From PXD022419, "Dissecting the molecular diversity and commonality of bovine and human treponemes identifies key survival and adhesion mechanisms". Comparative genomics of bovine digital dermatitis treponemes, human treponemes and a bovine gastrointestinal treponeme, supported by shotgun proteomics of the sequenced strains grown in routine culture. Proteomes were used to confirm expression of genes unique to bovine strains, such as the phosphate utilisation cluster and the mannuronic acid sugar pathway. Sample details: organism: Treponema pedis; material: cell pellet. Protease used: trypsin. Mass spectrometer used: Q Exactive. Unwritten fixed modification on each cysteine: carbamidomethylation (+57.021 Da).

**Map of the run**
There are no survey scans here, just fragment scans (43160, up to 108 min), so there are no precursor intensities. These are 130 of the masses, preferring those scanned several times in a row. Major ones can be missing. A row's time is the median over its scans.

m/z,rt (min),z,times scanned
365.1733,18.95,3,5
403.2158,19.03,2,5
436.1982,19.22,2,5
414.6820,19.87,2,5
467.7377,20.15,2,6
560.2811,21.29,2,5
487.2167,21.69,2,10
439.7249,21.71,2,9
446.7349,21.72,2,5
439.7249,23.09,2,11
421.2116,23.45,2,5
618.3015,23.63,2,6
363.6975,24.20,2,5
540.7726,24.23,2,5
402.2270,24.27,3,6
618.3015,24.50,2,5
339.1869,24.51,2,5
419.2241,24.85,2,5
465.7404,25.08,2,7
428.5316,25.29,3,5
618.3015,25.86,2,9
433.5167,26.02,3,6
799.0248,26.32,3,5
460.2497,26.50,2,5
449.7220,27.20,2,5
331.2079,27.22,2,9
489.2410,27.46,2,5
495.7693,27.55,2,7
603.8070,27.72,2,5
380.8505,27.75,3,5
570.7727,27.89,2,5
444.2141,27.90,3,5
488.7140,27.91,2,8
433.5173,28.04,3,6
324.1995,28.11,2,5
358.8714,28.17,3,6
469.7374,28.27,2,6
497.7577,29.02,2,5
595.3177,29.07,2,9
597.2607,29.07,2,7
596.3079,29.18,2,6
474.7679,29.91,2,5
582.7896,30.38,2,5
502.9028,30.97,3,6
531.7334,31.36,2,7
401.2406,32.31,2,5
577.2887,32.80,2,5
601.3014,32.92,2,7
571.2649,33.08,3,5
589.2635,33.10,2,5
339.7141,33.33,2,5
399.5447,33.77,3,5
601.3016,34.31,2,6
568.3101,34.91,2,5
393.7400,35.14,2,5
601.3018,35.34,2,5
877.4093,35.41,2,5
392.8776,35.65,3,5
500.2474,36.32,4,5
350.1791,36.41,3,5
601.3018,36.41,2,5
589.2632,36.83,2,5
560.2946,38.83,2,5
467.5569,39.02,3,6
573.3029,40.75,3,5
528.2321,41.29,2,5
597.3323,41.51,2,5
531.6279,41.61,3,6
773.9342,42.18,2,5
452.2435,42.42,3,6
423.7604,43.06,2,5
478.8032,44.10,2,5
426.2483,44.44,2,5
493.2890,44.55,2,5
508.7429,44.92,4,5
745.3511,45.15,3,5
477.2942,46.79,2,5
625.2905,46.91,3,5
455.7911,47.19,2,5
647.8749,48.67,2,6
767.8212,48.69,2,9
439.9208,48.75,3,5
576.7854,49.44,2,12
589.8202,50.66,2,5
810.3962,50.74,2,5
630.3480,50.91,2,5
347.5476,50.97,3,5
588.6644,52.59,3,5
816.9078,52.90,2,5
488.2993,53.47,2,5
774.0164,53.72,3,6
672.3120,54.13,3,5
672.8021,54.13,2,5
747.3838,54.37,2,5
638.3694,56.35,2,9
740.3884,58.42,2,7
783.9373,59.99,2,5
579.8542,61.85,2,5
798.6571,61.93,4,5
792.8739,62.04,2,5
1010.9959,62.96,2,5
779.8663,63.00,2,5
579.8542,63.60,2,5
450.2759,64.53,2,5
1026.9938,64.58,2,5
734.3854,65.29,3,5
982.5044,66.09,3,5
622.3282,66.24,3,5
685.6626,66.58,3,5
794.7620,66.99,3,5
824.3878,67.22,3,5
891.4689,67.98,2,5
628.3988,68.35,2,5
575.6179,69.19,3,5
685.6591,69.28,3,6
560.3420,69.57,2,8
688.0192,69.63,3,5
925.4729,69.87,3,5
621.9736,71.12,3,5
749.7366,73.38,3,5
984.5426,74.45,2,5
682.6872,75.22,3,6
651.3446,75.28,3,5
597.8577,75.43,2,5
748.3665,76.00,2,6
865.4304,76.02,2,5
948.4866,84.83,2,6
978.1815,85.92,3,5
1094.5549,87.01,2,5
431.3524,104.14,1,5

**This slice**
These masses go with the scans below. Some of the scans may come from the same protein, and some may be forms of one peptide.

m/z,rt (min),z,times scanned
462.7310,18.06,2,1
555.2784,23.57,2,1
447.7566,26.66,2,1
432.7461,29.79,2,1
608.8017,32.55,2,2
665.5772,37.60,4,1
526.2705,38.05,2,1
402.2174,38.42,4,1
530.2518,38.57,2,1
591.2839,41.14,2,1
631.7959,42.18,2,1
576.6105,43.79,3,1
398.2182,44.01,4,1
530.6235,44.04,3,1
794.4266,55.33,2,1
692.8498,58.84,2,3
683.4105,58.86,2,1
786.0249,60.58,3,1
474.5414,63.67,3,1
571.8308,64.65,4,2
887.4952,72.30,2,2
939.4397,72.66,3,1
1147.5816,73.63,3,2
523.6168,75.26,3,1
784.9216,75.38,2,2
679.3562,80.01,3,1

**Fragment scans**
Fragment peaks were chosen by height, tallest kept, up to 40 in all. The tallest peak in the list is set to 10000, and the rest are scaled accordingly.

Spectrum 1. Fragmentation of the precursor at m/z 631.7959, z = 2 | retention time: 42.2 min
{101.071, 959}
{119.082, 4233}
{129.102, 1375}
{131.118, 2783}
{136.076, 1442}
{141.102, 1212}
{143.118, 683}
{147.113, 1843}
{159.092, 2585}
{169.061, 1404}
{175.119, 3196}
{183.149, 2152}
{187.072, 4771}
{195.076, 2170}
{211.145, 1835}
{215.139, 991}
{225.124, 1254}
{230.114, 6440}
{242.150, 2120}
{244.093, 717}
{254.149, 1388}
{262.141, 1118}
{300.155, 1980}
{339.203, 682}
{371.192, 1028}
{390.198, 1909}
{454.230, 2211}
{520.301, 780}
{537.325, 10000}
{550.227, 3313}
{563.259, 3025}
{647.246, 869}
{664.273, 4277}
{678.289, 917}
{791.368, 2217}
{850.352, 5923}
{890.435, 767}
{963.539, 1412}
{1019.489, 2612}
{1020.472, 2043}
Call: EGILWNCGADK (confidence 99%)
From: Uncharacterized protein (TPE_1808, S5ZNU5, Treponema pedis)
Peak annotations:
{101.071, 959} (?)
{119.082, 4233} (?)
{129.102, 1375} (y1-H2O)
{131.118, 2783} (?)
{136.076, 1442} (?)
{141.102, 1212} (?)
{143.118, 683} (?)
{147.113, 1843} (y1)
{159.092, 2585} (Imm-W)
{169.061, 1404} (b2-H2O)
{175.119, 3196} (?)
{183.149, 2152} (?)
{187.072, 4771} (b2)
{195.076, 2170} (?)
{211.145, 1835} (?)
{215.139, 991} (?)
{225.124, 1254} (?)
{230.114, 6440} (?)
{242.150, 2120} (?)
{244.093, 717} (int. GAD)
{254.149, 1388} (?)
{262.141, 1118} (y2)
{300.155, 1980} (b3)
{339.203, 682} (?)
{371.192, 1028} (?)
{390.198, 1909} (y4)
{454.230, 2211} (?)
{520.301, 780} (?)
{537.325, 10000} (?)
{550.227, 3313} (y5)
{563.259, 3025} (?)
{647.246, 869} (y6-NH3)
{664.273, 4277} (y6)
{678.289, 917} (?)
{791.368, 2217} (?)
{850.352, 5923} (y7)
{890.435, 767} (?)
{963.539, 1412} (?)
{1019.489, 2612} (?)
{1020.472, 2043} (?)
Probable second peptide in the scan: LQEVIDICDR (2+), giving y1 175.119, b2 242.150, b3 371.192, y4 563.259, y5 678.289, y6 791.368, y8 1019.489

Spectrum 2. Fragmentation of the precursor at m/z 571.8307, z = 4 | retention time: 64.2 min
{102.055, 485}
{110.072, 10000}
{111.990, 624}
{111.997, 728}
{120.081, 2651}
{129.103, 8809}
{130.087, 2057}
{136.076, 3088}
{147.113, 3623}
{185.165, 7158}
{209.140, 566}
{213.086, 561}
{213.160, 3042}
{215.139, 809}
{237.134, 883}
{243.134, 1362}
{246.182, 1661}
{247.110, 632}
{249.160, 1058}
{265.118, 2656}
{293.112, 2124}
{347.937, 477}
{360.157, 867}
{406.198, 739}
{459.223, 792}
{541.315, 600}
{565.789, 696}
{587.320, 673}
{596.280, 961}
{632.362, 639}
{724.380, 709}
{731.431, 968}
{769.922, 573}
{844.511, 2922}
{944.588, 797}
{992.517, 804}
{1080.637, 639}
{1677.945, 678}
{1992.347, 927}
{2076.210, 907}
Call: VLEYIKPDFVHVLVDGTIVK (confidence 90%)
From: FeS assembly ATPase SufC (sufC, S6A065, Treponema pedis)
Peak annotations:
{102.055, 485} (Imm-E)
{110.072, 10000} (Imm-H)
{111.990, 624} (?)
{111.997, 728} (?)
{120.081, 2651} (Imm-F)
{129.103, 8809} (y1-H2O)
{130.087, 2057} (y1-NH3)
{136.076, 3088} (Imm-Y)
{147.113, 3623} (y1)
{185.165, 7158} (a2)
{209.140, 566} (int. VH-CO)
{213.086, 561} (int. PD)
{213.160, 3042} (b2)
{215.139, 809} (int. TI)
{237.134, 883} (int. VH)
{243.134, 1362} (int. LE)
{246.182, 1661} (y2)
{247.110, 632} (?)
{249.160, 1058} (?)
{265.118, 2656} (int. EY-CO)
{293.112, 2124} (int. EY)
{347.937, 477} (?)
{360.157, 867} (int. PDF)
{406.198, 739} (int. LEY)
{459.223, 792} (int. PDFV)
{541.315, 600} (?)
{565.789, 696} (?)
{587.320, 673} (?)
{596.280, 961} (int. PDFVH)
{632.362, 639} (y6)
{724.380, 709} (?)
{731.431, 968} (y7)
{769.922, 573} (?)
{844.511, 2922} (y8)
{944.588, 797} (?)
{992.517, 804} (?)
{1080.637, 639} (y10)
{1677.945, 678} (?)
{1992.347, 927} (?)
{2076.210, 907} (?)

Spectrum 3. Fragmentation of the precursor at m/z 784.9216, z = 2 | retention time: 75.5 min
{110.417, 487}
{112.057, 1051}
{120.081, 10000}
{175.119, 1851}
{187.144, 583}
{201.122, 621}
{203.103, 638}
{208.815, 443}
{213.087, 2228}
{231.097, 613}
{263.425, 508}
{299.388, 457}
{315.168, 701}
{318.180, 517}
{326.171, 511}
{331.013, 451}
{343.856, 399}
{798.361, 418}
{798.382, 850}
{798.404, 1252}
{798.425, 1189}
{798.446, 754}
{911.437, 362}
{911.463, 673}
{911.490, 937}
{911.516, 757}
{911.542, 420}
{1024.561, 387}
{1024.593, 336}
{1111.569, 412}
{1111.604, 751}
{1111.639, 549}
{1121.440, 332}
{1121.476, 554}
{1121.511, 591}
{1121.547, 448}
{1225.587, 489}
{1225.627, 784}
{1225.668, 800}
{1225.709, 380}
Call: ETINSLLLESFFR (confidence 99%)
From: Uncharacterized protein (TPE_1808, S5ZNU5, Treponema pedis)
Peak annotations:
{110.417, 487} (?)
{112.057, 1051} (?)
{120.081, 10000} (Imm-F)
{175.119, 1851} (y1)
{187.144, 583} (?)
{201.122, 621} (int. SL)
{203.103, 638} (a2)
{208.815, 443} (?)
{213.087, 2228} (b2-H2O)
{231.097, 613} (b2)
{263.425, 508} (?)
{299.388, 457} (?)
{315.168, 701} (int. INS)
{318.180, 517} (?)
{326.171, 511} (b3-H2O)
{331.013, 451} (?)
{343.856, 399} (?)
{798.361, 418} (?)
{798.382, 850} (?)
{798.404, 1252} (?)
{798.425, 1189} (y6)
{798.446, 754} (?)
{911.437, 362} (?)
{911.463, 673} (?)
{911.490, 937} (y7)
{911.516, 757} (?)
{911.542, 420} (?)
{1024.561, 387} (?)
{1024.593, 336} (y8)
{1111.569, 412} (?)
{1111.604, 751} (y9)
{1111.639, 549} (?)
{1121.440, 332} (?)
{1121.476, 554} (?)
{1121.511, 591} (?)
{1121.547, 448} (?)
{1225.587, 489} (?)
{1225.627, 784} (?)
{1225.668, 800} (y10)
{1225.709, 380} (?)

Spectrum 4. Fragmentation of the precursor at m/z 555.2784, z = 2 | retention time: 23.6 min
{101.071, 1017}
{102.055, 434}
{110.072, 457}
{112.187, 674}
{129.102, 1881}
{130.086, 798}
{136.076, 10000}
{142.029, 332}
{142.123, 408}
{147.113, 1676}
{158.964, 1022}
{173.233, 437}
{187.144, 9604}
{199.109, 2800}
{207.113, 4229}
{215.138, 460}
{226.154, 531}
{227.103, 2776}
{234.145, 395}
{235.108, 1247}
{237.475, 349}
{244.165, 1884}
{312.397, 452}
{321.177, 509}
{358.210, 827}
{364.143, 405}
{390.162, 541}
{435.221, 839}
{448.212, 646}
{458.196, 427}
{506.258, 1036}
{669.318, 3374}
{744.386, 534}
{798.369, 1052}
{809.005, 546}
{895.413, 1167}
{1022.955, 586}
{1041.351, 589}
Call: TIPEYANSSK (confidence 99%)
From: Formate/nitrite transporter (TPE_0775, S6A358, Treponema pedis)
Peak annotations:
{101.071, 1017} (?)
{102.055, 434} (Imm-E)
{110.072, 457} (?)
{112.187, 674} (?)
{129.102, 1881} (y1-H2O)
{130.086, 798} (y1-NH3)
{136.076, 10000} (Imm-Y)
{142.029, 332} (?)
{142.123, 408} (?)
{147.113, 1676} (y1)
{158.964, 1022} (?)
{173.233, 437} (?)
{187.144, 9604} (a2)
{199.109, 2800} (int. PE-CO)
{207.113, 4229} (int. YA-CO)
{215.138, 460} (b2)
{226.154, 531} (?)
{227.103, 2776} (int. PE)
{234.145, 395} (y2)
{235.108, 1247} (int. YA)
{237.475, 349} (?)
{244.165, 1884} (?)
{312.397, 452} (?)
{321.177, 509} (y3)
{358.210, 827} (?)
{364.143, 405} (?)
{390.162, 541} (?)
{435.221, 839} (y4)
{448.212, 646} (y8^2+)
{458.196, 427} (?)
{506.258, 1036} (y5)
{669.318, 3374} (y6)
{744.386, 534} (?)
{798.369, 1052} (y7)
{809.005, 546} (?)
{895.413, 1167} (y8)
{1022.955, 586} (?)
{1041.351, 589} (?)

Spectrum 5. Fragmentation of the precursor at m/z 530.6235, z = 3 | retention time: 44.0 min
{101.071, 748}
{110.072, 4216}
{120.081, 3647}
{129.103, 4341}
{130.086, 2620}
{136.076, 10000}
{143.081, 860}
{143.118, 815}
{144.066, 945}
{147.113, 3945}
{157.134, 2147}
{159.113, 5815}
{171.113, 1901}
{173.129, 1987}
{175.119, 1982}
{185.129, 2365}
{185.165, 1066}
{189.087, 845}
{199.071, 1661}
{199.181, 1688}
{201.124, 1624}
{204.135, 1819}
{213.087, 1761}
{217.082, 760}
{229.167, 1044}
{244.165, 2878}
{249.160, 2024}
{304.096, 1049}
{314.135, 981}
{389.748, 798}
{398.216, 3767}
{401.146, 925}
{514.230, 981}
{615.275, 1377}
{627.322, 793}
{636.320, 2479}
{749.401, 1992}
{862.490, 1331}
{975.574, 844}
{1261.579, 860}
Call: TPDMGILIITHHNK (confidence 98%)
From: FeS assembly ATPase SufC (sufC, S6A065, Treponema pedis)
Peak annotations:
{101.071, 748} (?)
{110.072, 4216} (Imm-H)
{120.081, 3647} (?)
{129.103, 4341} (y1-H2O)
{130.086, 2620} (y1-NH3)
{136.076, 10000} (?)
{143.081, 860} (?)
{143.118, 815} (?)
{144.066, 945} (?)
{147.113, 3945} (y1)
{157.134, 2147} (?)
{159.113, 5815} (?)
{171.113, 1901} (a2)
{173.129, 1987} (?)
{175.119, 1982} (?)
{185.129, 2365} (?)
{185.165, 1066} (?)
{189.087, 845} (?)
{199.071, 1661} (?)
{199.181, 1688} (?)
{201.124, 1624} (?)
{204.135, 1819} (?)
{213.087, 1761} (?)
{217.082, 760} (?)
{229.167, 1044} (?)
{244.165, 2878} (?)
{249.160, 2024} (?)
{304.096, 1049} (int. DMG)
{314.135, 981} (b3)
{389.748, 798} (?)
{398.216, 3767} (y3)
{401.146, 925} (int. PDMG)
{514.230, 981} (int. PDMGI)
{615.275, 1377} (b6)
{627.322, 793} (int. PDMGIL)
{636.320, 2479} (y5)
{749.401, 1992} (y6)
{862.490, 1331} (y7)
{975.574, 844} (y8)
{1261.579, 860} (?)

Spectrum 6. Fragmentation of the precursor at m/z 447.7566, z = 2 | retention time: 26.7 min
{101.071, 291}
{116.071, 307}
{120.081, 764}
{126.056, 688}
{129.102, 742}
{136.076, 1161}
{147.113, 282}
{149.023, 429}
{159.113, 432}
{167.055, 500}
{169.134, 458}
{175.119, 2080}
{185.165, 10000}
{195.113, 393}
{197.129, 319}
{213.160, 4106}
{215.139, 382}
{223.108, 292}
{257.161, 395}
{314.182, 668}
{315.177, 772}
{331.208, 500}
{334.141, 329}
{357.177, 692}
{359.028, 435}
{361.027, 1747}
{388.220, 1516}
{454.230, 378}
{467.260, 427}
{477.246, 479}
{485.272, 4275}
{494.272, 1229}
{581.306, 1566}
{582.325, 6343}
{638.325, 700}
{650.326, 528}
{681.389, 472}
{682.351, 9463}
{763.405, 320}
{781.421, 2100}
Call: IVTSYGVR (confidence 99%)
From: Uncharacterized protein (TPE_0169, S5ZRL3, Treponema pedis)
Peak annotations:
{101.071, 291} (?)
{116.071, 307} (?)
{120.081, 764} (?)
{126.056, 688} (?)
{129.102, 742} (?)
{136.076, 1161} (Imm-Y)
{147.113, 282} (?)
{149.023, 429} (?)
{159.113, 432} (?)
{167.055, 500} (?)
{169.134, 458} (?)
{175.119, 2080} (y1)
{185.165, 10000} (a2)
{195.113, 393} (?)
{197.129, 319} (?)
{213.160, 4106} (b2)
{215.139, 382} (?)
{223.108, 292} (?)
{257.161, 395} (y2-NH3)
{314.182, 668} (y3-NH3)
{315.177, 772} (?)
{331.208, 500} (y3)
{334.141, 329} (?)
{357.177, 692} (?)
{359.028, 435} (?)
{361.027, 1747} (?)
{388.220, 1516} (?)
{454.230, 378} (?)
{467.260, 427} (?)
{477.246, 479} (y4-NH3)
{485.272, 4275} (?)
{494.272, 1229} (y4)
{581.306, 1566} (y5)
{582.325, 6343} (?)
{638.325, 700} (?)
{650.326, 528} (?)
{681.389, 472} (?)
{682.351, 9463} (y6)
{763.405, 320} (y7-H2O)
{781.421, 2100} (y7)
Probable second peptide in the scan: VIVPPPGSK (2+), giving y1 147.113, y4 388.220, y5 485.272, y6 582.325, y7 681.389

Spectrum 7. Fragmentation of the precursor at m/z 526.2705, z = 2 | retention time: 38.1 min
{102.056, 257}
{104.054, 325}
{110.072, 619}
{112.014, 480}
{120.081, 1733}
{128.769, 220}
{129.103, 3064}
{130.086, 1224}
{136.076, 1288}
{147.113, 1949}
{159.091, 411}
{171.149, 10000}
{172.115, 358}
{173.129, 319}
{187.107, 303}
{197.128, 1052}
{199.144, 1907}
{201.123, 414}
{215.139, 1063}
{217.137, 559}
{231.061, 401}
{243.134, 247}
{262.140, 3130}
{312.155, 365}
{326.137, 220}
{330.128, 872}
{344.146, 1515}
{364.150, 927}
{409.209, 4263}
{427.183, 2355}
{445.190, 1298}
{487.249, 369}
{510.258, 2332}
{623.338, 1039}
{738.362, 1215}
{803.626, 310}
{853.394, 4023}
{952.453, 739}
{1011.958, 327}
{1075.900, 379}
Call: VVDDLTFDK (confidence 99%)
From: Uncharacterized protein (TPE_1808, S5ZNU5, Treponema pedis)
Peak annotations:
{102.056, 257} (?)
{104.054, 325} (?)
{110.072, 619} (?)
{112.014, 480} (?)
{120.081, 1733} (Imm-F)
{128.769, 220} (?)
{129.103, 3064} (y1-H2O)
{130.086, 1224} (y1-NH3)
{136.076, 1288} (?)
{147.113, 1949} (y1)
{159.091, 411} (?)
{171.149, 10000} (a2)
{172.115, 358} (?)
{173.129, 319} (?)
{187.107, 303} (?)
{197.128, 1052} (int. LT-H2O)
{199.144, 1907} (b2)
{201.123, 414} (?)
{215.139, 1063} (int. LT)
{217.137, 559} (?)
{231.061, 401} (int. DD)
{243.134, 247} (?)
{262.140, 3130} (y2)
{312.155, 365} (?)
{326.137, 220} (?)
{330.128, 872} (int. VDD)
{344.146, 1515} (int. DDL)
{364.150, 927} (int. TFD)
{409.209, 4263} (y3)
{427.183, 2355} (?)
{445.190, 1298} (int. DDLT)
{487.249, 369} (?)
{510.258, 2332} (y4)
{623.338, 1039} (y5)
{738.362, 1215} (y6)
{803.626, 310} (?)
{853.394, 4023} (y7)
{952.453, 739} (?)
{1011.958, 327} (?)
{1075.900, 379} (?)

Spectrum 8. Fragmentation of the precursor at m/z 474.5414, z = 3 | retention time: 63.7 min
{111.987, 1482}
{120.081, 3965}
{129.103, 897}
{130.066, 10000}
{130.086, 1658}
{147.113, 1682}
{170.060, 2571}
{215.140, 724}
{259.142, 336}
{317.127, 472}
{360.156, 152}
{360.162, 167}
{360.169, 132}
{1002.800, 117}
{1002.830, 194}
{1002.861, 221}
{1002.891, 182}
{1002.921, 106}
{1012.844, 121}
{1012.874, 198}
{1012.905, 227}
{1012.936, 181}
Call: unknown

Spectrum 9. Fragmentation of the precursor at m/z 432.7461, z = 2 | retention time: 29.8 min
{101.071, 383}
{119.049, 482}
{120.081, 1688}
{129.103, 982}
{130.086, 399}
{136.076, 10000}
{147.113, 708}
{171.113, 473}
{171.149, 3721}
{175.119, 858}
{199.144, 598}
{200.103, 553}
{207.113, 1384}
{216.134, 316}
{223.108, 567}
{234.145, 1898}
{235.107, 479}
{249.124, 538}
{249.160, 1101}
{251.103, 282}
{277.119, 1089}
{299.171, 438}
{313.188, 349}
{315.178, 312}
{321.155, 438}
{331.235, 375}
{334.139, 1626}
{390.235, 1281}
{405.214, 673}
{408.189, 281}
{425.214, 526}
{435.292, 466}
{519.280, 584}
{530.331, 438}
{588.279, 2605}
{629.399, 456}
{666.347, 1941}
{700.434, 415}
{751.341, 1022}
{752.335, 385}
Call: VVFEGVSK (confidence 99%)
From: FeS assembly ATPase SufC (sufC, S6A065, Treponema pedis)
Peak annotations:
{101.071, 383} (?)
{119.049, 482} (?)
{120.081, 1688} (Imm-F)
{129.103, 982} (y1-H2O)
{130.086, 399} (y1-NH3)
{136.076, 10000} (?)
{147.113, 708} (y1)
{171.113, 473} (?)
{171.149, 3721} (a2)
{175.119, 858} (?)
{199.144, 598} (b2)
{200.103, 553} (?)
{207.113, 1384} (?)
{216.134, 316} (y2-H2O)
{223.108, 567} (?)
{234.145, 1898} (y2)
{235.107, 479} (?)
{249.124, 538} (?)
{249.160, 1101} (?)
{251.103, 282} (?)
{277.119, 1089} (?)
{299.171, 438} (?)
{313.188, 349} (?)
{315.178, 312} (?)
{321.155, 438} (?)
{331.235, 375} (?)
{334.139, 1626} (int. FEG)
{390.235, 1281} (y4)
{405.214, 673} (?)
{408.189, 281} (?)
{425.214, 526} (?)
{435.292, 466} (?)
{519.280, 584} (y5)
{530.331, 438} (?)
{588.279, 2605} (?)
{629.399, 456} (?)
{666.347, 1941} (y6)
{700.434, 415} (?)
{751.341, 1022} (?)
{752.335, 385} (?)
Probable second peptide in the scan: YAVAQLAK (2+), giving b2 235.107, y3 331.235, b4 405.214, y5 530.331, y6 629.399, y7 700.434

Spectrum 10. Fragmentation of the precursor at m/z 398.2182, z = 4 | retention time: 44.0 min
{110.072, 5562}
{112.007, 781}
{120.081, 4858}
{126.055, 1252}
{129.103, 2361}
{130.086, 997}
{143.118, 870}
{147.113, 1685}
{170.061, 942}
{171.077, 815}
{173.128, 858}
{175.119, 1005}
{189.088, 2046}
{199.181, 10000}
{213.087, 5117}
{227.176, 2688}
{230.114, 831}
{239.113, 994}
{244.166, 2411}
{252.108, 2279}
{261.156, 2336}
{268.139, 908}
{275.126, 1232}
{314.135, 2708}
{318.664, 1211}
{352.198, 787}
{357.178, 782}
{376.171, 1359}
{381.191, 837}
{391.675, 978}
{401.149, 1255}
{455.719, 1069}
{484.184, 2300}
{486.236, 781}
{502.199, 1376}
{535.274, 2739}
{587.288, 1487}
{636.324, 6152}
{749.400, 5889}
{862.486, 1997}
The same neutral mass as scan 5, in a different charge state and at about the same time. Shared peaks include scan 5's b3, y1, y5, y6 and y7.
Call: TPDMGILIITHHNK (confidence 99%)
From: FeS assembly ATPase SufC (sufC, S6A065, Treponema pedis)
Peak annotations:
{110.072, 5562} (Imm-H)
{112.007, 781} (?)
{120.081, 4858} (?)
{126.055, 1252} (?)
{129.103, 2361} (y1-H2O)
{130.086, 997} (y1-NH3)
{143.118, 870} (?)
{147.113, 1685} (y1)
{170.061, 942} (?)
{171.077, 815} (?)
{173.128, 858} (?)
{175.119, 1005} (?)
{189.088, 2046} (?)
{199.181, 10000} (int. IL-CO)
{213.087, 5117} (int. PD)
{227.176, 2688} (int. IL)
{230.114, 831} (?)
{239.113, 994} (int. TH)
{244.166, 2411} (?)
{252.108, 2279} (int. HN)
{261.156, 2336} (y2)
{268.139, 908} (y4^2+)
{275.126, 1232} (int. HH)
{314.135, 2708} (b3)
{318.664, 1211} (y5^2+)
{352.198, 787} (int. ITH)
{357.178, 782} (?)
{376.171, 1359} (int. THH)
{381.191, 837} (y3-NH3)
{391.675, 978} (?)
{401.149, 1255} (int. PDMG)
{455.719, 1069} (?)
{484.184, 2300} (b5-H2O)
{486.236, 781} (?)
{502.199, 1376} (b5)
{535.274, 2739} (y4)
{587.288, 1487} (?)
{636.324, 6152} (y5)
{749.400, 5889} (y6)
{862.486, 1997} (y7)

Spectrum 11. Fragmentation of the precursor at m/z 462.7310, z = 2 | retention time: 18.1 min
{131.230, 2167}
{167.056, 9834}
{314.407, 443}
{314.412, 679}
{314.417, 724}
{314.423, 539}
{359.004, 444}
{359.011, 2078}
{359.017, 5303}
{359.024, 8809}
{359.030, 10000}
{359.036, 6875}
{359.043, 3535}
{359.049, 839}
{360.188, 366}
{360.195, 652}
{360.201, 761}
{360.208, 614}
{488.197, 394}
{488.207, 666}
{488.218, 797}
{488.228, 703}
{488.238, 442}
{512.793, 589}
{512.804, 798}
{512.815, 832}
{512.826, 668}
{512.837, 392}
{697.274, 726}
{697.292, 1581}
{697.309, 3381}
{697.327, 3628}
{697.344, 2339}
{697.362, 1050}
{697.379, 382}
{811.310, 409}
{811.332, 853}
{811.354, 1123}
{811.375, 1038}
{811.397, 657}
Call: INSSYANR (confidence 65%)
From: FeS assembly ATPase SufC (sufC, S6A065, Treponema pedis), if the peptide is right
Peak annotations:
{131.230, 2167} (?)
{167.056, 9834} (?)
{314.407, 443} (?)
{314.412, 679} (?)
{314.417, 724} (?)
{314.423, 539} (?)
{359.004, 444} (?)
{359.011, 2078} (?)
{359.017, 5303} (?)
{359.024, 8809} (?)
{359.030, 10000} (?)
{359.036, 6875} (?)
{359.043, 3535} (?)
{359.049, 839} (?)
{360.188, 366} (?)
{360.195, 652} (?)
{360.201, 761} (y3)
{360.208, 614} (?)
{488.197, 394} (?)
{488.207, 666} (?)
{488.218, 797} (?)
{488.228, 703} (?)
{488.238, 442} (?)
{512.793, 589} (?)
{512.804, 798} (?)
{512.815, 832} (?)
{512.826, 668} (?)
{512.837, 392} (?)
{697.274, 726} (?)
{697.292, 1581} (?)
{697.309, 3381} (?)
{697.327, 3628} (y6)
{697.344, 2339} (?)
{697.362, 1050} (?)
{697.379, 382} (?)
{811.310, 409} (?)
{811.332, 853} (?)
{811.354, 1123} (?)
{811.375, 1038} (y7)
{811.397, 657} (?)

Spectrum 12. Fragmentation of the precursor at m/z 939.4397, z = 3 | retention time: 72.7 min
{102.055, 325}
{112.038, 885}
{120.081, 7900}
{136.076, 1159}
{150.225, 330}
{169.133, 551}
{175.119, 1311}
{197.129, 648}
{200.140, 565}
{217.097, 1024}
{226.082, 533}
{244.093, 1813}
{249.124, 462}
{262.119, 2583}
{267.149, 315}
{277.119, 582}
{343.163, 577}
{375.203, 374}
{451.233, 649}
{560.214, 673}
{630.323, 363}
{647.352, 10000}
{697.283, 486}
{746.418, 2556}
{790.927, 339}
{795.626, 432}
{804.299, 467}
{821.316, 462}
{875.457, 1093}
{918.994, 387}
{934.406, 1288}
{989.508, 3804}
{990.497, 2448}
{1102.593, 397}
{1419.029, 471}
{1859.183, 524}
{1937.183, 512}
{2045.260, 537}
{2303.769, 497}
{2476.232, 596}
Call: FNIDCGNIFFENENINEVPVFER (confidence 99%)
From: FeS assembly ATPase SufC (sufC, S6A065, Treponema pedis)
Peak annotations:
{102.055, 325} (Imm-E)
{112.038, 885} (?)
{120.081, 7900} (Imm-F)
{136.076, 1159} (?)
{150.225, 330} (?)
{169.133, 551} (int. VP-CO)
{175.119, 1311} (y1)
{197.129, 648} (int. VP)
{200.140, 565} (?)
{217.097, 1024} (?)
{226.082, 533} (int. EN-H2O)
{244.093, 1813} (int. EN)
{249.124, 462} (int. FE-CO)
{262.119, 2583} (b2)
{267.149, 315} (?)
{277.119, 582} (int. FE)
{343.163, 577} (int. NID)
{375.203, 374} (b3)
{451.233, 649} (y3)
{560.214, 673} (?)
{630.323, 363} (y5-NH3)
{647.352, 10000} (y5)
{697.283, 486} (?)
{746.418, 2556} (y6)
{790.927, 339} (?)
{795.626, 432} (?)
{804.299, 467} (b7-NH3)
{821.316, 462} (b7)
{875.457, 1093} (y7)
{918.994, 387} (?)
{934.406, 1288} (b8)
{989.508, 3804} (y8)
{990.497, 2448} (?)
{1102.593, 397} (y9)
{1419.029, 471} (?)
{1859.183, 524} (?)
{1937.183, 512} (?)
{2045.260, 537} (?)
{2303.769, 497} (?)
{2476.232, 596} (?)

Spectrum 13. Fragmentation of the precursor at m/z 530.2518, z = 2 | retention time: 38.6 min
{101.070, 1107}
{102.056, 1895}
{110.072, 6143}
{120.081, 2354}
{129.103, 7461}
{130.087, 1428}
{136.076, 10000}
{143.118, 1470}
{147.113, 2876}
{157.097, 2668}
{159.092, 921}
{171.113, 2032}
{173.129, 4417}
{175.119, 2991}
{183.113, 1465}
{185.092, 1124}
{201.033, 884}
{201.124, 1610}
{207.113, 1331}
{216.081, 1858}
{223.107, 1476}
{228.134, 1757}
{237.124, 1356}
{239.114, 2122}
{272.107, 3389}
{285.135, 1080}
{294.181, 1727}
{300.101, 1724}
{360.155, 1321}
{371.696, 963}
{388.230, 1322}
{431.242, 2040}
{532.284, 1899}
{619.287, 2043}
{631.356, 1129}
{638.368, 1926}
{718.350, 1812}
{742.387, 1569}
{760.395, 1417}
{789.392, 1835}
Call: INMFYSER (confidence 85%)
From: Uncharacterized protein (TPE_1808, S5ZNU5, Treponema pedis)
Peak annotations:
{101.070, 1107} (?)
{102.056, 1895} (Imm-E)
{110.072, 6143} (?)
{120.081, 2354} (Imm-F)
{129.103, 7461} (?)
{130.087, 1428} (?)
{136.076, 10000} (Imm-Y)
{143.118, 1470} (?)
{147.113, 2876} (?)
{157.097, 2668} (?)
{159.092, 921} (?)
{171.113, 2032} (?)
{173.129, 4417} (?)
{175.119, 2991} (y1)
{183.113, 1465} (?)
{185.092, 1124} (?)
{201.033, 884} (?)
{201.124, 1610} (?)
{207.113, 1331} (?)
{216.081, 1858} (?)
{223.107, 1476} (?)
{228.134, 1757} (b2)
{237.124, 1356} (?)
{239.114, 2122} (?)
{272.107, 3389} (?)
{285.135, 1080} (?)
{294.181, 1727} (?)
{300.101, 1724} (?)
{360.155, 1321} (?)
{371.696, 963} (?)
{388.230, 1322} (?)
{431.242, 2040} (?)
{532.284, 1899} (?)
{619.287, 2043} (?)
{631.356, 1129} (?)
{638.368, 1926} (?)
{718.350, 1812} (?)
{742.387, 1569} (?)
{760.395, 1417} (?)
{789.392, 1835} (?)

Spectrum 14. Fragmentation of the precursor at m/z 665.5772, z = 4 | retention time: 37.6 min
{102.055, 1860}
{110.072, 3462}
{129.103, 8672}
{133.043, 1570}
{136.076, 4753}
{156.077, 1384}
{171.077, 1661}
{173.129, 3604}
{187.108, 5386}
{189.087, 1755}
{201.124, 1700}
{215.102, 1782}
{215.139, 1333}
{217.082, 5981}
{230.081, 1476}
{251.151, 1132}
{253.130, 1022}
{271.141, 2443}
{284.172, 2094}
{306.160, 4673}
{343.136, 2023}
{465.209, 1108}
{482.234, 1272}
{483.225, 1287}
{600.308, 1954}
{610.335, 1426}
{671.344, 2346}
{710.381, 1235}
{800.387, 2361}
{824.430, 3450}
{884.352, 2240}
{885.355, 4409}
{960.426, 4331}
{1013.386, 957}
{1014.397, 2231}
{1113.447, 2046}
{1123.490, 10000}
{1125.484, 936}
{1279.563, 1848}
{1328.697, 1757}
Call: DVKPVGNNLETVNGVYCEANTTHK (confidence 90%)
From: Uncharacterized protein (TPE_0169, S5ZRL3, Treponema pedis)
Peak annotations:
{102.055, 1860} (Imm-E)
{110.072, 3462} (Imm-H)
{129.103, 8672} (y1-H2O)
{133.043, 1570} (Imm-C(cam))
{136.076, 4753} (Imm-Y)
{156.077, 1384} (?)
{171.077, 1661} (?)
{173.129, 3604} (int. TV-CO)
{187.108, 5386} (a2)
{189.087, 1755} (?)
{201.124, 1700} (int. TV)
{215.102, 1782} (b2)
{215.139, 1333} (?)
{217.082, 5981} (?)
{230.081, 1476} (?)
{251.151, 1132} (?)
{253.130, 1022} (?)
{271.141, 2443} (int. VGN)
{284.172, 2094} (y2)
{306.160, 4673} (?)
{343.136, 2023} (?)
{465.209, 1108} (y12^3+)
{482.234, 1272} (int. PVGNN)
{483.225, 1287} (?)
{600.308, 1954} (y5)
{610.335, 1426} (?)
{671.344, 2346} (y6)
{710.381, 1235} (b7)
{800.387, 2361} (y7)
{824.430, 3450} (b8)
{884.352, 2240} (?)
{885.355, 4409} (?)
{960.426, 4331} (y8)
{1013.386, 957} (?)
{1014.397, 2231} (?)
{1113.447, 2046} (?)
{1123.490, 10000} (y9)
{1125.484, 936} (?)
{1279.563, 1848} (y11)
{1328.697, 1757} (?)

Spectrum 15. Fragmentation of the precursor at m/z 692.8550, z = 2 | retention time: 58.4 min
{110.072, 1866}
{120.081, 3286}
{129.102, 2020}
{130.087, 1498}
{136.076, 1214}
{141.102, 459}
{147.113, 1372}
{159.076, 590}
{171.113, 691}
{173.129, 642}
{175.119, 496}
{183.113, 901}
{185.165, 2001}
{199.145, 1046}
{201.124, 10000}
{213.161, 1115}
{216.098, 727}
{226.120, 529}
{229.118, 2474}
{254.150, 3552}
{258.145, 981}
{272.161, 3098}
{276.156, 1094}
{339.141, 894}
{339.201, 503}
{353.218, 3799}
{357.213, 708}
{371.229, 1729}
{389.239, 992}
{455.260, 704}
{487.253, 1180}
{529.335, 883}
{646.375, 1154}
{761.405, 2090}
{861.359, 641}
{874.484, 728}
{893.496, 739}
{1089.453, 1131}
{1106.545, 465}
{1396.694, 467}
Call: TGGFELVEYIEK (confidence 99%)
From: FeS assembly ATPase SufC (sufC, S6A065, Treponema pedis)
Peak annotations:
{110.072, 1866} (?)
{120.081, 3286} (Imm-F)
{129.102, 2020} (y1-H2O)
{130.087, 1498} (y1-NH3)
{136.076, 1214} (Imm-Y)
{141.102, 459} (?)
{147.113, 1372} (y1)
{159.076, 590} (b2)
{171.113, 691} (?)
{173.129, 642} (?)
{175.119, 496} (?)
{183.113, 901} (?)
{185.165, 2001} (?)
{199.145, 1046} (?)
{201.124, 10000} (?)
{213.161, 1115} (?)
{216.098, 727} (b3)
{226.120, 529} (?)
{229.118, 2474} (?)
{254.150, 3552} (?)
{258.145, 981} (y2-H2O)
{272.161, 3098} (?)
{276.156, 1094} (y2)
{339.141, 894} (?)
{339.201, 503} (?)
{353.218, 3799} (?)
{357.213, 708} (?)
{371.229, 1729} (y3-H2O)
{389.239, 992} (y3)
{455.260, 704} (?)
{487.253, 1180} (?)
{529.335, 883} (?)
{646.375, 1154} (?)
{761.405, 2090} (?)
{861.359, 641} (?)
{874.484, 728} (?)
{893.496, 739} (y7)
{1089.453, 1131} (?)
{1106.545, 465} (?)
{1396.694, 467} (?)

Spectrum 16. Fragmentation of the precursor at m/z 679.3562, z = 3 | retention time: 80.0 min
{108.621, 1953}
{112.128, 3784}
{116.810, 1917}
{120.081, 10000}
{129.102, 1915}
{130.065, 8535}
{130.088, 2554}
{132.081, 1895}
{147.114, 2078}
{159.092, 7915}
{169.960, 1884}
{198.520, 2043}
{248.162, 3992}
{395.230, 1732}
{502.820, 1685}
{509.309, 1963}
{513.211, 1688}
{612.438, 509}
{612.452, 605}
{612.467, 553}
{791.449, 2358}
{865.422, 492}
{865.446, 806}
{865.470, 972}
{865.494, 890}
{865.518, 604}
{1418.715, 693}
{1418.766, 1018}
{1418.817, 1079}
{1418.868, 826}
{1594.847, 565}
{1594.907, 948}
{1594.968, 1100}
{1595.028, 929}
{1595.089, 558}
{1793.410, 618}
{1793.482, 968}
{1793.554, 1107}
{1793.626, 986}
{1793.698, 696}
Call: IPLNALENLNWTDFFTK (confidence 90%)
From: Formate/nitrite transporter (TPE_0775, S6A358, Treponema pedis)
Peak annotations:
{108.621, 1953} (?)
{112.128, 3784} (?)
{116.810, 1917} (?)
{120.081, 10000} (Imm-F)
{129.102, 1915} (y1-H2O)
{130.065, 8535} (?)
{130.088, 2554} (y1-NH3)
{132.081, 1895} (?)
{147.114, 2078} (y1)
{159.092, 7915} (Imm-W)
{169.960, 1884} (?)
{198.520, 2043} (?)
{248.162, 3992} (y2)
{395.230, 1732} (y3)
{502.820, 1685} (?)
{509.309, 1963} (b5)
{513.211, 1688} (?)
{612.438, 509} (?)
{612.452, 605} (?)
{612.467, 553} (?)
{791.449, 2358} (?)
{865.422, 492} (?)
{865.446, 806} (?)
{865.470, 972} (b8)
{865.494, 890} (?)
{865.518, 604} (?)
{1418.715, 693} (?)
{1418.766, 1018} (?)
{1418.817, 1079} (?)
{1418.868, 826} (?)
{1594.847, 565} (?)
{1594.907, 948} (?)
{1594.968, 1100} (?)
{1595.028, 929} (?)
{1595.089, 558} (?)
{1793.410, 618} (?)
{1793.482, 968} (?)
{1793.554, 1107} (?)
{1793.626, 986} (?)
{1793.698, 696} (?)

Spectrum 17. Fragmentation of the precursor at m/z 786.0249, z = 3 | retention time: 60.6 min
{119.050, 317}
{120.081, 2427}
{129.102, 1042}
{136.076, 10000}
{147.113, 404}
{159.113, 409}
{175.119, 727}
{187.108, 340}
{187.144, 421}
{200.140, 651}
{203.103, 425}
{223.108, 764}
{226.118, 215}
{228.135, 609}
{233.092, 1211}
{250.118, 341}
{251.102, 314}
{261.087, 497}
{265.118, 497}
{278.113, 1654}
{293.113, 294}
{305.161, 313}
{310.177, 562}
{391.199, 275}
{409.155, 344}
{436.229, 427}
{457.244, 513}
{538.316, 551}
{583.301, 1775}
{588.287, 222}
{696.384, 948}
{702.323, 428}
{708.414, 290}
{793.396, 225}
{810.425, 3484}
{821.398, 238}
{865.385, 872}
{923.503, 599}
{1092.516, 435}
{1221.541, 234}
Call: YNYDDKEFDENINLFNFR (confidence 90%)
From: Uncharacterized protein (TPE_1808, S5ZNU5, Treponema pedis)
Peak annotations:
{119.050, 317} (?)
{120.081, 2427} (Imm-F)
{129.102, 1042} (?)
{136.076, 10000} (Imm-Y)
{147.113, 404} (?)
{159.113, 409} (?)
{175.119, 727} (y1)
{187.108, 340} (?)
{187.144, 421} (?)
{200.140, 651} (int. NI-CO)
{203.103, 425} (?)
{223.108, 764} (?)
{226.118, 215} (?)
{228.135, 609} (int. NI)
{233.092, 1211} (?)
{250.118, 341} (a2)
{251.102, 314} (?)
{261.087, 497} (b2-NH3)
{265.118, 497} (?)
{278.113, 1654} (b2)
{293.113, 294} (?)
{305.161, 313} (y2-NH3)
{310.177, 562} (?)
{391.199, 275} (?)
{409.155, 344} (?)
{436.229, 427} (y3)
{457.244, 513} (?)
{538.316, 551} (?)
{583.301, 1775} (y4)
{588.287, 222} (?)
{696.384, 948} (y5)
{702.323, 428} (?)
{708.414, 290} (?)
{793.396, 225} (y6-NH3)
{810.425, 3484} (y6)
{821.398, 238} (?)
{865.385, 872} (?)
{923.503, 599} (y7)
{1092.516, 435} (?)
{1221.541, 234} (?)

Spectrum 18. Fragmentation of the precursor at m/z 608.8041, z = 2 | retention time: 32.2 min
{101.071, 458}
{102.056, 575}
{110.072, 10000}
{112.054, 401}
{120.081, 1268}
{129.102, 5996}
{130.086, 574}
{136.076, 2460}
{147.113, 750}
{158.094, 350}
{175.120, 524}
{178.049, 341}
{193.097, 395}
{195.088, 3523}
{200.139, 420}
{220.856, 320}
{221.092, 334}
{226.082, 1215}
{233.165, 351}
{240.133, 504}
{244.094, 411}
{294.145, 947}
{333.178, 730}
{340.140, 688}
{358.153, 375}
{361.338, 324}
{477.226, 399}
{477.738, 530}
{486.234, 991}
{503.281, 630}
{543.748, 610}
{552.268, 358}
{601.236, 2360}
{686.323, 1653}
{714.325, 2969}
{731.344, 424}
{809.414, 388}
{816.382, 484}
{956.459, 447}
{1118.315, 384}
Call: HGYENIKENL (confidence 95%)
From: FeS assembly ATPase SufC (sufC, S6A065, Treponema pedis)
Peak annotations:
{101.071, 458} (?)
{102.056, 575} (Imm-E)
{110.072, 10000} (Imm-H)
{112.054, 401} (?)
{120.081, 1268} (?)
{129.102, 5996} (?)
{130.086, 574} (?)
{136.076, 2460} (Imm-Y)
{147.113, 750} (?)
{158.094, 350} (?)
{175.120, 524} (?)
{178.049, 341} (?)
{193.097, 395} (int. GY-CO)
{195.088, 3523} (b2)
{200.139, 420} (?)
{220.856, 320} (?)
{221.092, 334} (int. GY)
{226.082, 1215} (int. EN-H2O)
{233.165, 351} (?)
{240.133, 504} (?)
{244.094, 411} (int. EN)
{294.145, 947} (?)
{333.178, 730} (?)
{340.140, 688} (b3-H2O)
{358.153, 375} (b3)
{361.338, 324} (?)
{477.226, 399} (b8-H2O^2+)
{477.738, 530} (?)
{486.234, 991} (b8^2+)
{503.281, 630} (y4)
{543.748, 610} (?)
{552.268, 358} (?)
{601.236, 2360} (b5)
{686.323, 1653} (a6)
{714.325, 2969} (b6)
{731.344, 424} (?)
{809.414, 388} (?)
{816.382, 484} (?)
{956.459, 447} (?)
{1118.315, 384} (?)

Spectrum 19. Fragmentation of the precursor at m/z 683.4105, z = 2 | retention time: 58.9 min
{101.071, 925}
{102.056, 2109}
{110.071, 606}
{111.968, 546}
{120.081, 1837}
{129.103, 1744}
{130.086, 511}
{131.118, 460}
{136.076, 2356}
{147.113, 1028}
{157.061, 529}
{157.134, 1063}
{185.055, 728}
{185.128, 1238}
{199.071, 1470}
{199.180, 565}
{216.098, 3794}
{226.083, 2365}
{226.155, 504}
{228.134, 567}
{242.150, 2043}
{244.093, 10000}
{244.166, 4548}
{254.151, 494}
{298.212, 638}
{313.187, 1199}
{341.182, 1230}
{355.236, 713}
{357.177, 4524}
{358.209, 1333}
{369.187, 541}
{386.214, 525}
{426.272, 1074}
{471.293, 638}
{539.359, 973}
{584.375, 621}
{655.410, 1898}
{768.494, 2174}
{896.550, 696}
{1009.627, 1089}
Call: NEILQLAILNPK (confidence 99%)
From: FeS assembly ATPase SufC (sufC, S6A065, Treponema pedis)
Peak annotations:
{101.071, 925} (Imm-Q)
{102.056, 2109} (Imm-E)
{110.071, 606} (?)
{111.968, 546} (?)
{120.081, 1837} (?)
{129.103, 1744} (y1-H2O)
{130.086, 511} (y1-NH3)
{131.118, 460} (?)
{136.076, 2356} (?)
{147.113, 1028} (y1)
{157.061, 529} (?)
{157.134, 1063} (int. LA-CO)
{185.055, 728} (?)
{185.128, 1238} (int. LA)
{199.071, 1470} (?)
{199.180, 565} (?)
{216.098, 3794} (a2)
{226.083, 2365} (b2-H2O)
{226.155, 504} (y2-H2O)
{228.134, 567} (int. LN)
{242.150, 2043} (int. LQ)
{244.093, 10000} (b2)
{244.166, 4548} (y2)
{254.151, 494} (?)
{298.212, 638} (int. LAI)
{313.187, 1199} (int. QLA)
{341.182, 1230} (y3-NH3)
{355.236, 713} (int. ILQ)
{357.177, 4524} (b3)
{358.209, 1333} (y3)
{369.187, 541} (?)
{386.214, 525} (?)
{426.272, 1074} (int. LQLA)
{471.293, 638} (y4)
{539.359, 973} (?)
{584.375, 621} (y5)
{655.410, 1898} (y6)
{768.494, 2174} (y7)
{896.550, 696} (y8)
{1009.627, 1089} (y9)

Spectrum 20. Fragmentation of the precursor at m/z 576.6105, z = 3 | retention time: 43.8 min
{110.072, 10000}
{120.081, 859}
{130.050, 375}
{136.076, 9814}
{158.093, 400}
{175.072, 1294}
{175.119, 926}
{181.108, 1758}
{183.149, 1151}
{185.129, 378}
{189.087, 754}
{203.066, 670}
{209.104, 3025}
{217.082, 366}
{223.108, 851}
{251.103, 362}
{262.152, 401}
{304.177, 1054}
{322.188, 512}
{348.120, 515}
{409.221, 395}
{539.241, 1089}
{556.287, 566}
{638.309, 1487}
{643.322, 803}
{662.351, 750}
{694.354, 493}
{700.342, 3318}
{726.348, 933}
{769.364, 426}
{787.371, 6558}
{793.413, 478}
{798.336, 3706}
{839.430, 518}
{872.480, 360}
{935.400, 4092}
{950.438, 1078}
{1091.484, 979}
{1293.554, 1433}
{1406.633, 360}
Call: HALLSDGVHCVFCGR (confidence 99%)
From: Uncharacterized protein (TPE_0169, S5ZRL3, Treponema pedis)
Peak annotations:
{110.072, 10000} (Imm-H)
{120.081, 859} (Imm-F)
{130.050, 375} (?)
{136.076, 9814} (?)
{158.093, 400} (y1-NH3)
{175.072, 1294} (?)
{175.119, 926} (y1)
{181.108, 1758} (a2)
{183.149, 1151} (?)
{185.129, 378} (int. AL)
{189.087, 754} (?)
{203.066, 670} (?)
{209.104, 3025} (b2)
{217.082, 366} (?)
{223.108, 851} (?)
{251.103, 362} (?)
{262.152, 401} (?)
{304.177, 1054} (b3-H2O)
{322.188, 512} (b3)
{348.120, 515} (?)
{409.221, 395} (?)
{539.241, 1089} (y4)
{556.287, 566} (?)
{638.309, 1487} (y5)
{643.322, 803} (?)
{662.351, 750} (?)
{694.354, 493} (b7)
{700.342, 3318} (?)
{726.348, 933} (?)
{769.364, 426} (?)
{787.371, 6558} (y14-NH3^2+)
{793.413, 478} (?)
{798.336, 3706} (y6)
{839.430, 518} (?)
{872.480, 360} (?)
{935.400, 4092} (y7)
{950.438, 1078} (?)
{1091.484, 979} (y9)
{1293.554, 1433} (y11)
{1406.633, 360} (y12)
Probable second peptide in the scan: DSYSGSFFSR (2+), giving b2 203.066, y2 262.152, y3 409.221, y4 556.287, y5 643.322, y6 700.342, y8 950.438

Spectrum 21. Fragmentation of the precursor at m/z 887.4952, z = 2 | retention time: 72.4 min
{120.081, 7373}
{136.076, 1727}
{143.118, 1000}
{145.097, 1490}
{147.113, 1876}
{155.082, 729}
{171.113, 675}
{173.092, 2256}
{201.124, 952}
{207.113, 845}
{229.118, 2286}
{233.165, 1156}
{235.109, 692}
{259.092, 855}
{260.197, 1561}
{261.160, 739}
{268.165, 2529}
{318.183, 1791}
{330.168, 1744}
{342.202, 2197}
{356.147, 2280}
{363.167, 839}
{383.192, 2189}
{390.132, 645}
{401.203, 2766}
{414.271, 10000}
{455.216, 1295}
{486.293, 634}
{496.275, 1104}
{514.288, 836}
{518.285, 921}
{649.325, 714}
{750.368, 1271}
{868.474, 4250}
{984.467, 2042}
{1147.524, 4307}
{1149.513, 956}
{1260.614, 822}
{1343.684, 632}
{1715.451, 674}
Call: GIFLSFQIPEEVPGLK (confidence 90%)
From: FeS assembly ATPase SufC (sufC, S6A065, Treponema pedis)
Peak annotations:
{120.081, 7373} (Imm-F)
{136.076, 1727} (?)
{143.118, 1000} (a2)
{145.097, 1490} (?)
{147.113, 1876} (y1)
{155.082, 729} (?)
{171.113, 675} (b2)
{173.092, 2256} (?)
{201.124, 952} (?)
{207.113, 845} (?)
{229.118, 2286} (?)
{233.165, 1156} (?)
{235.109, 692} (?)
{259.092, 855} (?)
{260.197, 1561} (y2)
{261.160, 739} (?)
{268.165, 2529} (int. PGL)
{318.183, 1791} (b3)
{330.168, 1744} (?)
{342.202, 2197} (?)
{356.147, 2280} (int. PEE)
{363.167, 839} (int. SFQ)
{383.192, 2189} (int. EVPG)
{390.132, 645} (?)
{401.203, 2766} (?)
{414.271, 10000} (y4)
{455.216, 1295} (int. PEEV)
{486.293, 634} (?)
{496.275, 1104} (?)
{514.288, 836} (?)
{518.285, 921} (?)
{649.325, 714} (?)
{750.368, 1271} (?)
{868.474, 4250} (y8)
{984.467, 2042} (?)
{1147.524, 4307} (?)
{1149.513, 956} (?)
{1260.614, 822} (?)
{1343.684, 632} (b12-NH3)
{1715.451, 674} (?)
Probable second peptide in the scan: ATIDLIYAYTMEELK (2+), giving b2 173.092, b4 401.203, b5 514.288, y4 518.285, y5 649.325, y6 750.368, y8 984.467, y10 1260.614

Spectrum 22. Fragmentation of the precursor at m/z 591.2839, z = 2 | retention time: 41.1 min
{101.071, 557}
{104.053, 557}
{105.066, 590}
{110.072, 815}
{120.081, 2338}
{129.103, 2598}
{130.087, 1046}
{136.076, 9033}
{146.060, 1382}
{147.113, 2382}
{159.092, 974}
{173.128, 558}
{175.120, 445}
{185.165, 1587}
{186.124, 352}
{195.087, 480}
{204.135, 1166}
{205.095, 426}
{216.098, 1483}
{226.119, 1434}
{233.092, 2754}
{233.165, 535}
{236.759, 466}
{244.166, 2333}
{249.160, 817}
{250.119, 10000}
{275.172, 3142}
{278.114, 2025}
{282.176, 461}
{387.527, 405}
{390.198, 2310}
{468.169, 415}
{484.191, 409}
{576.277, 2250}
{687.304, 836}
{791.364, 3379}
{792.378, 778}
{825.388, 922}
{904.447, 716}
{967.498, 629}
Call: NYLSQWDAGK (confidence 99%)
From: Uncharacterized protein (TPE_1808, S5ZNU5, Treponema pedis)
Peak annotations:
{101.071, 557} (Imm-Q)
{104.053, 557} (?)
{105.066, 590} (?)
{110.072, 815} (?)
{120.081, 2338} (?)
{129.103, 2598} (y1-H2O)
{130.087, 1046} (y1-NH3)
{136.076, 9033} (Imm-Y)
{146.060, 1382} (?)
{147.113, 2382} (y1)
{159.092, 974} (Imm-W)
{173.128, 558} (?)
{175.120, 445} (?)
{185.165, 1587} (?)
{186.124, 352} (y2-H2O)
{195.087, 480} (?)
{204.135, 1166} (y2)
{205.095, 426} (?)
{216.098, 1483} (int. SQ)
{226.119, 1434} (?)
{233.092, 2754} (?)
{233.165, 535} (?)
{236.759, 466} (?)
{244.166, 2333} (?)
{249.160, 817} (?)
{250.119, 10000} (a2)
{275.172, 3142} (y3)
{278.114, 2025} (b2)
{282.176, 461} (?)
{387.527, 405} (?)
{390.198, 2310} (y4)
{468.169, 415} (?)
{484.191, 409} (?)
{576.277, 2250} (y5)
{687.304, 836} (y6-NH3)
{791.364, 3379} (y7)
{792.378, 778} (b6)
{825.388, 922} (?)
{904.447, 716} (y8)
{967.498, 629} (?)

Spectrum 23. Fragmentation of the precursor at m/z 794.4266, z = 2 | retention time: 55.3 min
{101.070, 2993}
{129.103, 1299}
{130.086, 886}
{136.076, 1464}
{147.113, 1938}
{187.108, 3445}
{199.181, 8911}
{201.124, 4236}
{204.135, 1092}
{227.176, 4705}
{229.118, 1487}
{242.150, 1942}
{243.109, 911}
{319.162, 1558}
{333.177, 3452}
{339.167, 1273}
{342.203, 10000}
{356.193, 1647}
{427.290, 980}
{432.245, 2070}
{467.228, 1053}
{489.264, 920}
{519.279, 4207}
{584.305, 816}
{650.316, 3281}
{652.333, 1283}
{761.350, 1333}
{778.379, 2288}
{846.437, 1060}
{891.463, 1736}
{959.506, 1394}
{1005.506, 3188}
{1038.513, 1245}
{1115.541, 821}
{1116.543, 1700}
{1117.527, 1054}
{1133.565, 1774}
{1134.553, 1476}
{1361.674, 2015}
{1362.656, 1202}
Call: LLDIQNLQMSVGEK (confidence 99%)
From: FeS assembly ATPase SufC (sufC, S6A065, Treponema pedis)
Peak annotations:
{101.070, 2993} (Imm-Q)
{129.103, 1299} (y1-H2O)
{130.086, 886} (y1-NH3)
{136.076, 1464} (?)
{147.113, 1938} (y1)
{187.108, 3445} (int. SV)
{199.181, 8911} (a2)
{201.124, 4236} (int. LD-CO)
{204.135, 1092} (?)
{227.176, 4705} (b2)
{229.118, 1487} (int. LD)
{242.150, 1942} (int. IQ)
{243.109, 911} (int. QN)
{319.162, 1558} (?)
{333.177, 3452} (y3)
{339.167, 1273} (?)
{342.203, 10000} (b3)
{356.193, 1647} (int. IQN)
{427.290, 980} (?)
{432.245, 2070} (y4)
{467.228, 1053} (?)
{489.264, 920} (?)
{519.279, 4207} (y5)
{584.305, 816} (?)
{650.316, 3281} (y6)
{652.333, 1283} (?)
{761.350, 1333} (y7-NH3)
{778.379, 2288} (y7)
{846.437, 1060} (?)
{891.463, 1736} (y8)
{959.506, 1394} (?)
{1005.506, 3188} (y9)
{1038.513, 1245} (?)
{1115.541, 821} (?)
{1116.543, 1700} (y10-NH3)
{1117.527, 1054} (?)
{1133.565, 1774} (y10)
{1134.553, 1476} (?)
{1361.674, 2015} (y12)
{1362.656, 1202} (?)

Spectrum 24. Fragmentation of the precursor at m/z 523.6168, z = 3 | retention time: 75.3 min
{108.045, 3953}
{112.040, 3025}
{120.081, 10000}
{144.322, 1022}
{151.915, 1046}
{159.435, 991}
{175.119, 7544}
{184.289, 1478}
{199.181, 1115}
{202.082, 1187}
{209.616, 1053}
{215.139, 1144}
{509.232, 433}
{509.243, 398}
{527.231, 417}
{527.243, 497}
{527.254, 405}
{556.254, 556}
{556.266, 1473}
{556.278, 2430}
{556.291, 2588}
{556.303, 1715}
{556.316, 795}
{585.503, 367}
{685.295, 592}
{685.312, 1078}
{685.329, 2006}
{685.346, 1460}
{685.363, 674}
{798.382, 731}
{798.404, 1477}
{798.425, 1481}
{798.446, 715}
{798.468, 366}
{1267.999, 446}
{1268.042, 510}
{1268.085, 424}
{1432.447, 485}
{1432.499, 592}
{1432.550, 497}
Call: ETINSLLLESFFR (confidence 90%)
From: Uncharacterized protein (TPE_1808, S5ZNU5, Treponema pedis)
Peak annotations:
{108.045, 3953} (?)
{112.040, 3025} (?)
{120.081, 10000} (Imm-F)
{144.322, 1022} (?)
{151.915, 1046} (?)
{159.435, 991} (?)
{175.119, 7544} (y1)
{184.289, 1478} (?)
{199.181, 1115} (?)
{202.082, 1187} (int. NS)
{209.616, 1053} (?)
{215.139, 1144} (int. TI)
{509.232, 433} (?)
{509.243, 398} (?)
{527.231, 417} (?)
{527.243, 497} (b5-H2O)
{527.254, 405} (?)
{556.254, 556} (?)
{556.266, 1473} (?)
{556.278, 2430} (?)
{556.291, 2588} (y4)
{556.303, 1715} (?)
{556.316, 795} (y9^2+)
{585.503, 367} (?)
{685.295, 592} (?)
{685.312, 1078} (?)
{685.329, 2006} (y5)
{685.346, 1460} (?)
{685.363, 674} (?)
{798.382, 731} (?)
{798.404, 1477} (?)
{798.425, 1481} (y6)
{798.446, 715} (?)
{798.468, 366} (?)
{1267.999, 446} (?)
{1268.042, 510} (?)
{1268.085, 424} (?)
{1432.447, 485} (?)
{1432.499, 592} (?)
{1432.550, 497} (?)

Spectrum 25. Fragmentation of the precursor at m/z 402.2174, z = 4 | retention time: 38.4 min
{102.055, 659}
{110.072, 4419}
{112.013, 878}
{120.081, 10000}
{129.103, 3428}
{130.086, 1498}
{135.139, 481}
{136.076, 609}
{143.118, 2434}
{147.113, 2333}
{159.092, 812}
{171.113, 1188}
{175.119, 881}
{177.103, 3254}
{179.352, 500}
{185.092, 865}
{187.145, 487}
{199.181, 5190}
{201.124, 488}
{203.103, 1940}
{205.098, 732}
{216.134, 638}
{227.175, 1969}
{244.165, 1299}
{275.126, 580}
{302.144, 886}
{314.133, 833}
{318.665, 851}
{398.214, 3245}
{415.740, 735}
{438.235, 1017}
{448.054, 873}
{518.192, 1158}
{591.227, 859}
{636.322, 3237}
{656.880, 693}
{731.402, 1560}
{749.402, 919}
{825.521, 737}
Compared with scan 5, the neutral mass is about 15.99 Da heavier. The peaks in common include scan 5's b3, y1, y3, y5 and y6.
Call: TPDM[Oxidation]GILIITHHNK (confidence 90%)
From: FeS assembly ATPase SufC (sufC, S6A065, Treponema pedis)
Peak annotations:
{102.055, 659} (?)
{110.072, 4419} (Imm-H)
{112.013, 878} (?)
{120.081, 10000} (?)
{129.103, 3428} (y1-H2O)
{130.086, 1498} (y1-NH3)
{135.139, 481} (?)
{136.076, 609} (?)
{143.118, 2434} (?)
{147.113, 2333} (y1)
{159.092, 812} (?)
{171.113, 1188} (a2)
{175.119, 881} (?)
{177.103, 3254} (?)
{179.352, 500} (?)
{185.092, 865} (?)
{187.145, 487} (?)
{199.181, 5190} (?)
{201.124, 488} (?)
{203.103, 1940} (?)
{205.098, 732} (?)
{216.134, 638} (?)
{227.175, 1969} (?)
{244.165, 1299} (?)
{275.126, 580} (?)
{302.144, 886} (?)
{314.133, 833} (b3)
{318.665, 851} (y5^2+)
{398.214, 3245} (y3)
{415.740, 735} (?)
{438.235, 1017} (?)
{448.054, 873} (?)
{518.192, 1158} (b5)
{591.227, 859} (?)
{636.322, 3237} (y5)
{656.880, 693} (?)
{731.402, 1560} (y6-H2O)
{749.402, 919} (y6)
{825.521, 737} (?)

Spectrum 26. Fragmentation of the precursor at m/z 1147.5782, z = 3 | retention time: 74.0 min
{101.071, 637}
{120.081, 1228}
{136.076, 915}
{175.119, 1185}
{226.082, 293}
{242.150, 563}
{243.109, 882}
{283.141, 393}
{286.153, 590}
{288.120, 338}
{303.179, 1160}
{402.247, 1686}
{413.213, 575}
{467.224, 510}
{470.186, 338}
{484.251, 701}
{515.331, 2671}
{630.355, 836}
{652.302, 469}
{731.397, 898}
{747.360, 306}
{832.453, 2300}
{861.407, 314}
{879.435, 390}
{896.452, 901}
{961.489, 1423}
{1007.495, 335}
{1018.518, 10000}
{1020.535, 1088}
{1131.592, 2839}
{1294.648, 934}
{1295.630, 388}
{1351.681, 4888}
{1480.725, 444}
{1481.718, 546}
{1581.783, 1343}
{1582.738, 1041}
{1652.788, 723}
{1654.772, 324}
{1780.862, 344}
Call: QITTVSQHHVYGFYWCICLPFTLGLPFR (confidence 45%)
From: AMP-binding enzyme C-terminal domain-containing protein (SAMN04487977_105106, A0A1H9GQZ6, Treponema bryantii), if the peptide is right
Peak annotations:
{101.071, 637} (a1)
{120.081, 1228} (Imm-F)
{136.076, 915} (Imm-Y)
{175.119, 1185} (y1)
{226.082, 293} (?)
{242.150, 563} (b2)
{243.109, 882} (?)
{283.141, 393} (?)
{286.153, 590} (?)
{288.120, 338} (?)
{303.179, 1160} (?)
{402.247, 1686} (y7^2+)
{413.213, 575} (?)
{467.224, 510} (?)
{470.186, 338} (?)
{484.251, 701} (?)
{515.331, 2671} (?)
{630.355, 836} (b6)
{652.302, 469} (?)
{731.397, 898} (?)
{747.360, 306} (?)
{832.453, 2300} (?)
{861.407, 314} (?)
{879.435, 390} (?)
{896.452, 901} (?)
{961.489, 1423} (?)
{1007.495, 335} (?)
{1018.518, 10000} (?)
{1020.535, 1088} (?)
{1131.592, 2839} (b10)
{1294.648, 934} (b11)
{1295.630, 388} (?)
{1351.681, 4888} (b12)
{1480.725, 444} (b13-H2O)
{1481.718, 546} (b13-NH3)
{1581.783, 1343} (?)
{1582.738, 1041} (?)
{1652.788, 723} (?)
{1654.772, 324} (?)
{1780.862, 344} (?)

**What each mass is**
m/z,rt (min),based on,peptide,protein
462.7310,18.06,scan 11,INSSYANR (uncertain),"sufC, if the peptide is right"
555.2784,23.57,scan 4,TIPEYANSSK,Formate/nitrite transporter (S6A358)
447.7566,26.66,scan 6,IVTSYGVR,Uncharacterized protein (S5ZRL3)
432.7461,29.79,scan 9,VVFEGVSK,sufC
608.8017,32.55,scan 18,HGYENIKENL,sufC
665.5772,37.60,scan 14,DVKPVGNNLETVNGVYCEANTTHK,Uncharacterized protein (S5ZRL3)
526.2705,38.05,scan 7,VVDDLTFDK,Uncharacterized protein (S5ZNU5)
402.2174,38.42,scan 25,TPDM[Oxidation]GILIITHHNK,sufC
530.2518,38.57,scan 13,INMFYSER,Uncharacterized protein (S5ZNU5)
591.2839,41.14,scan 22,NYLSQWDAGK,Uncharacterized protein (S5ZNU5)
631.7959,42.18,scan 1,EGILWNCGADK,Uncharacterized protein (S5ZNU5)
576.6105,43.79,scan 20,HALLSDGVHCVFCGR,Uncharacterized protein (S5ZRL3)
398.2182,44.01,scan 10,TPDMGILIITHHNK,sufC
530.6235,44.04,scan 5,TPDMGILIITHHNK,sufC
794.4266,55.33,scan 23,LLDIQNLQMSVGEK,sufC
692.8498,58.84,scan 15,TGGFELVEYIEK,sufC
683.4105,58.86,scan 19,NEILQLAILNPK,sufC
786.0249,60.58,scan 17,YNYDDKEFDENINLFNFR,Uncharacterized protein (S5ZNU5)
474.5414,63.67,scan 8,no label,-
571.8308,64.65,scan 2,VLEYIKPDFVHVLVDGTIVK,sufC
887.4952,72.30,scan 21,GIFLSFQIPEEVPGLK,sufC
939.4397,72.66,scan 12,FNIDCGNIFFENENINEVPVFER,sufC
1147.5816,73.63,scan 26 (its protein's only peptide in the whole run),QITTVSQHHVYGFYWCICLPFTLGLPFR (only a guess),"AMP-binding enzyme C-terminal domain-containing protein (A0A1H9GQZ6), if the peptide is right (rests on one peptide)"
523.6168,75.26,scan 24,ETINSLLLESFFR,Uncharacterized protein (S5ZNU5)
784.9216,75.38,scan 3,ETINSLLLESFFR,Uncharacterized protein (S5ZNU5)
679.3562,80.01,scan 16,IPLNALENLNWTDFFTK,Formate/nitrite transporter (S6A358)

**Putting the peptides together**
- Scans 1, 3, 7, 13, 17, 22 and 24: 6 peptides of Uncharacterized protein (TPE_1808, S5ZNU5, Treponema pedis). These scans cover residues 36-45, 47-55, 64-76, 125-142, 227-237 and 277-284 of its 303 residues.
- Scans 2, 5, 9, 10, 12, 15, 18, 19, 21, 23 and 25: 9 peptides of FeS assembly ATPase SufC (sufC, S6A065, Treponema pedis). These scans cover residues 3-16, 55-77, 81-96, 152-163, 181-188 and 191-246 of its 246 residues. Scan 11 may belong here too.
- Scans 4 and 16: 2 peptides of Formate/nitrite transporter (TPE_0775, S6A358, Treponema pedis). These scans cover residues 224-250 of its 281 residues.
- Scans 6, 14 and 20: 3 peptides of Uncharacterized protein (TPE_0169, S5ZRL3, Treponema pedis). These scans cover residues 9-47 and 56-63 of its 74 residues.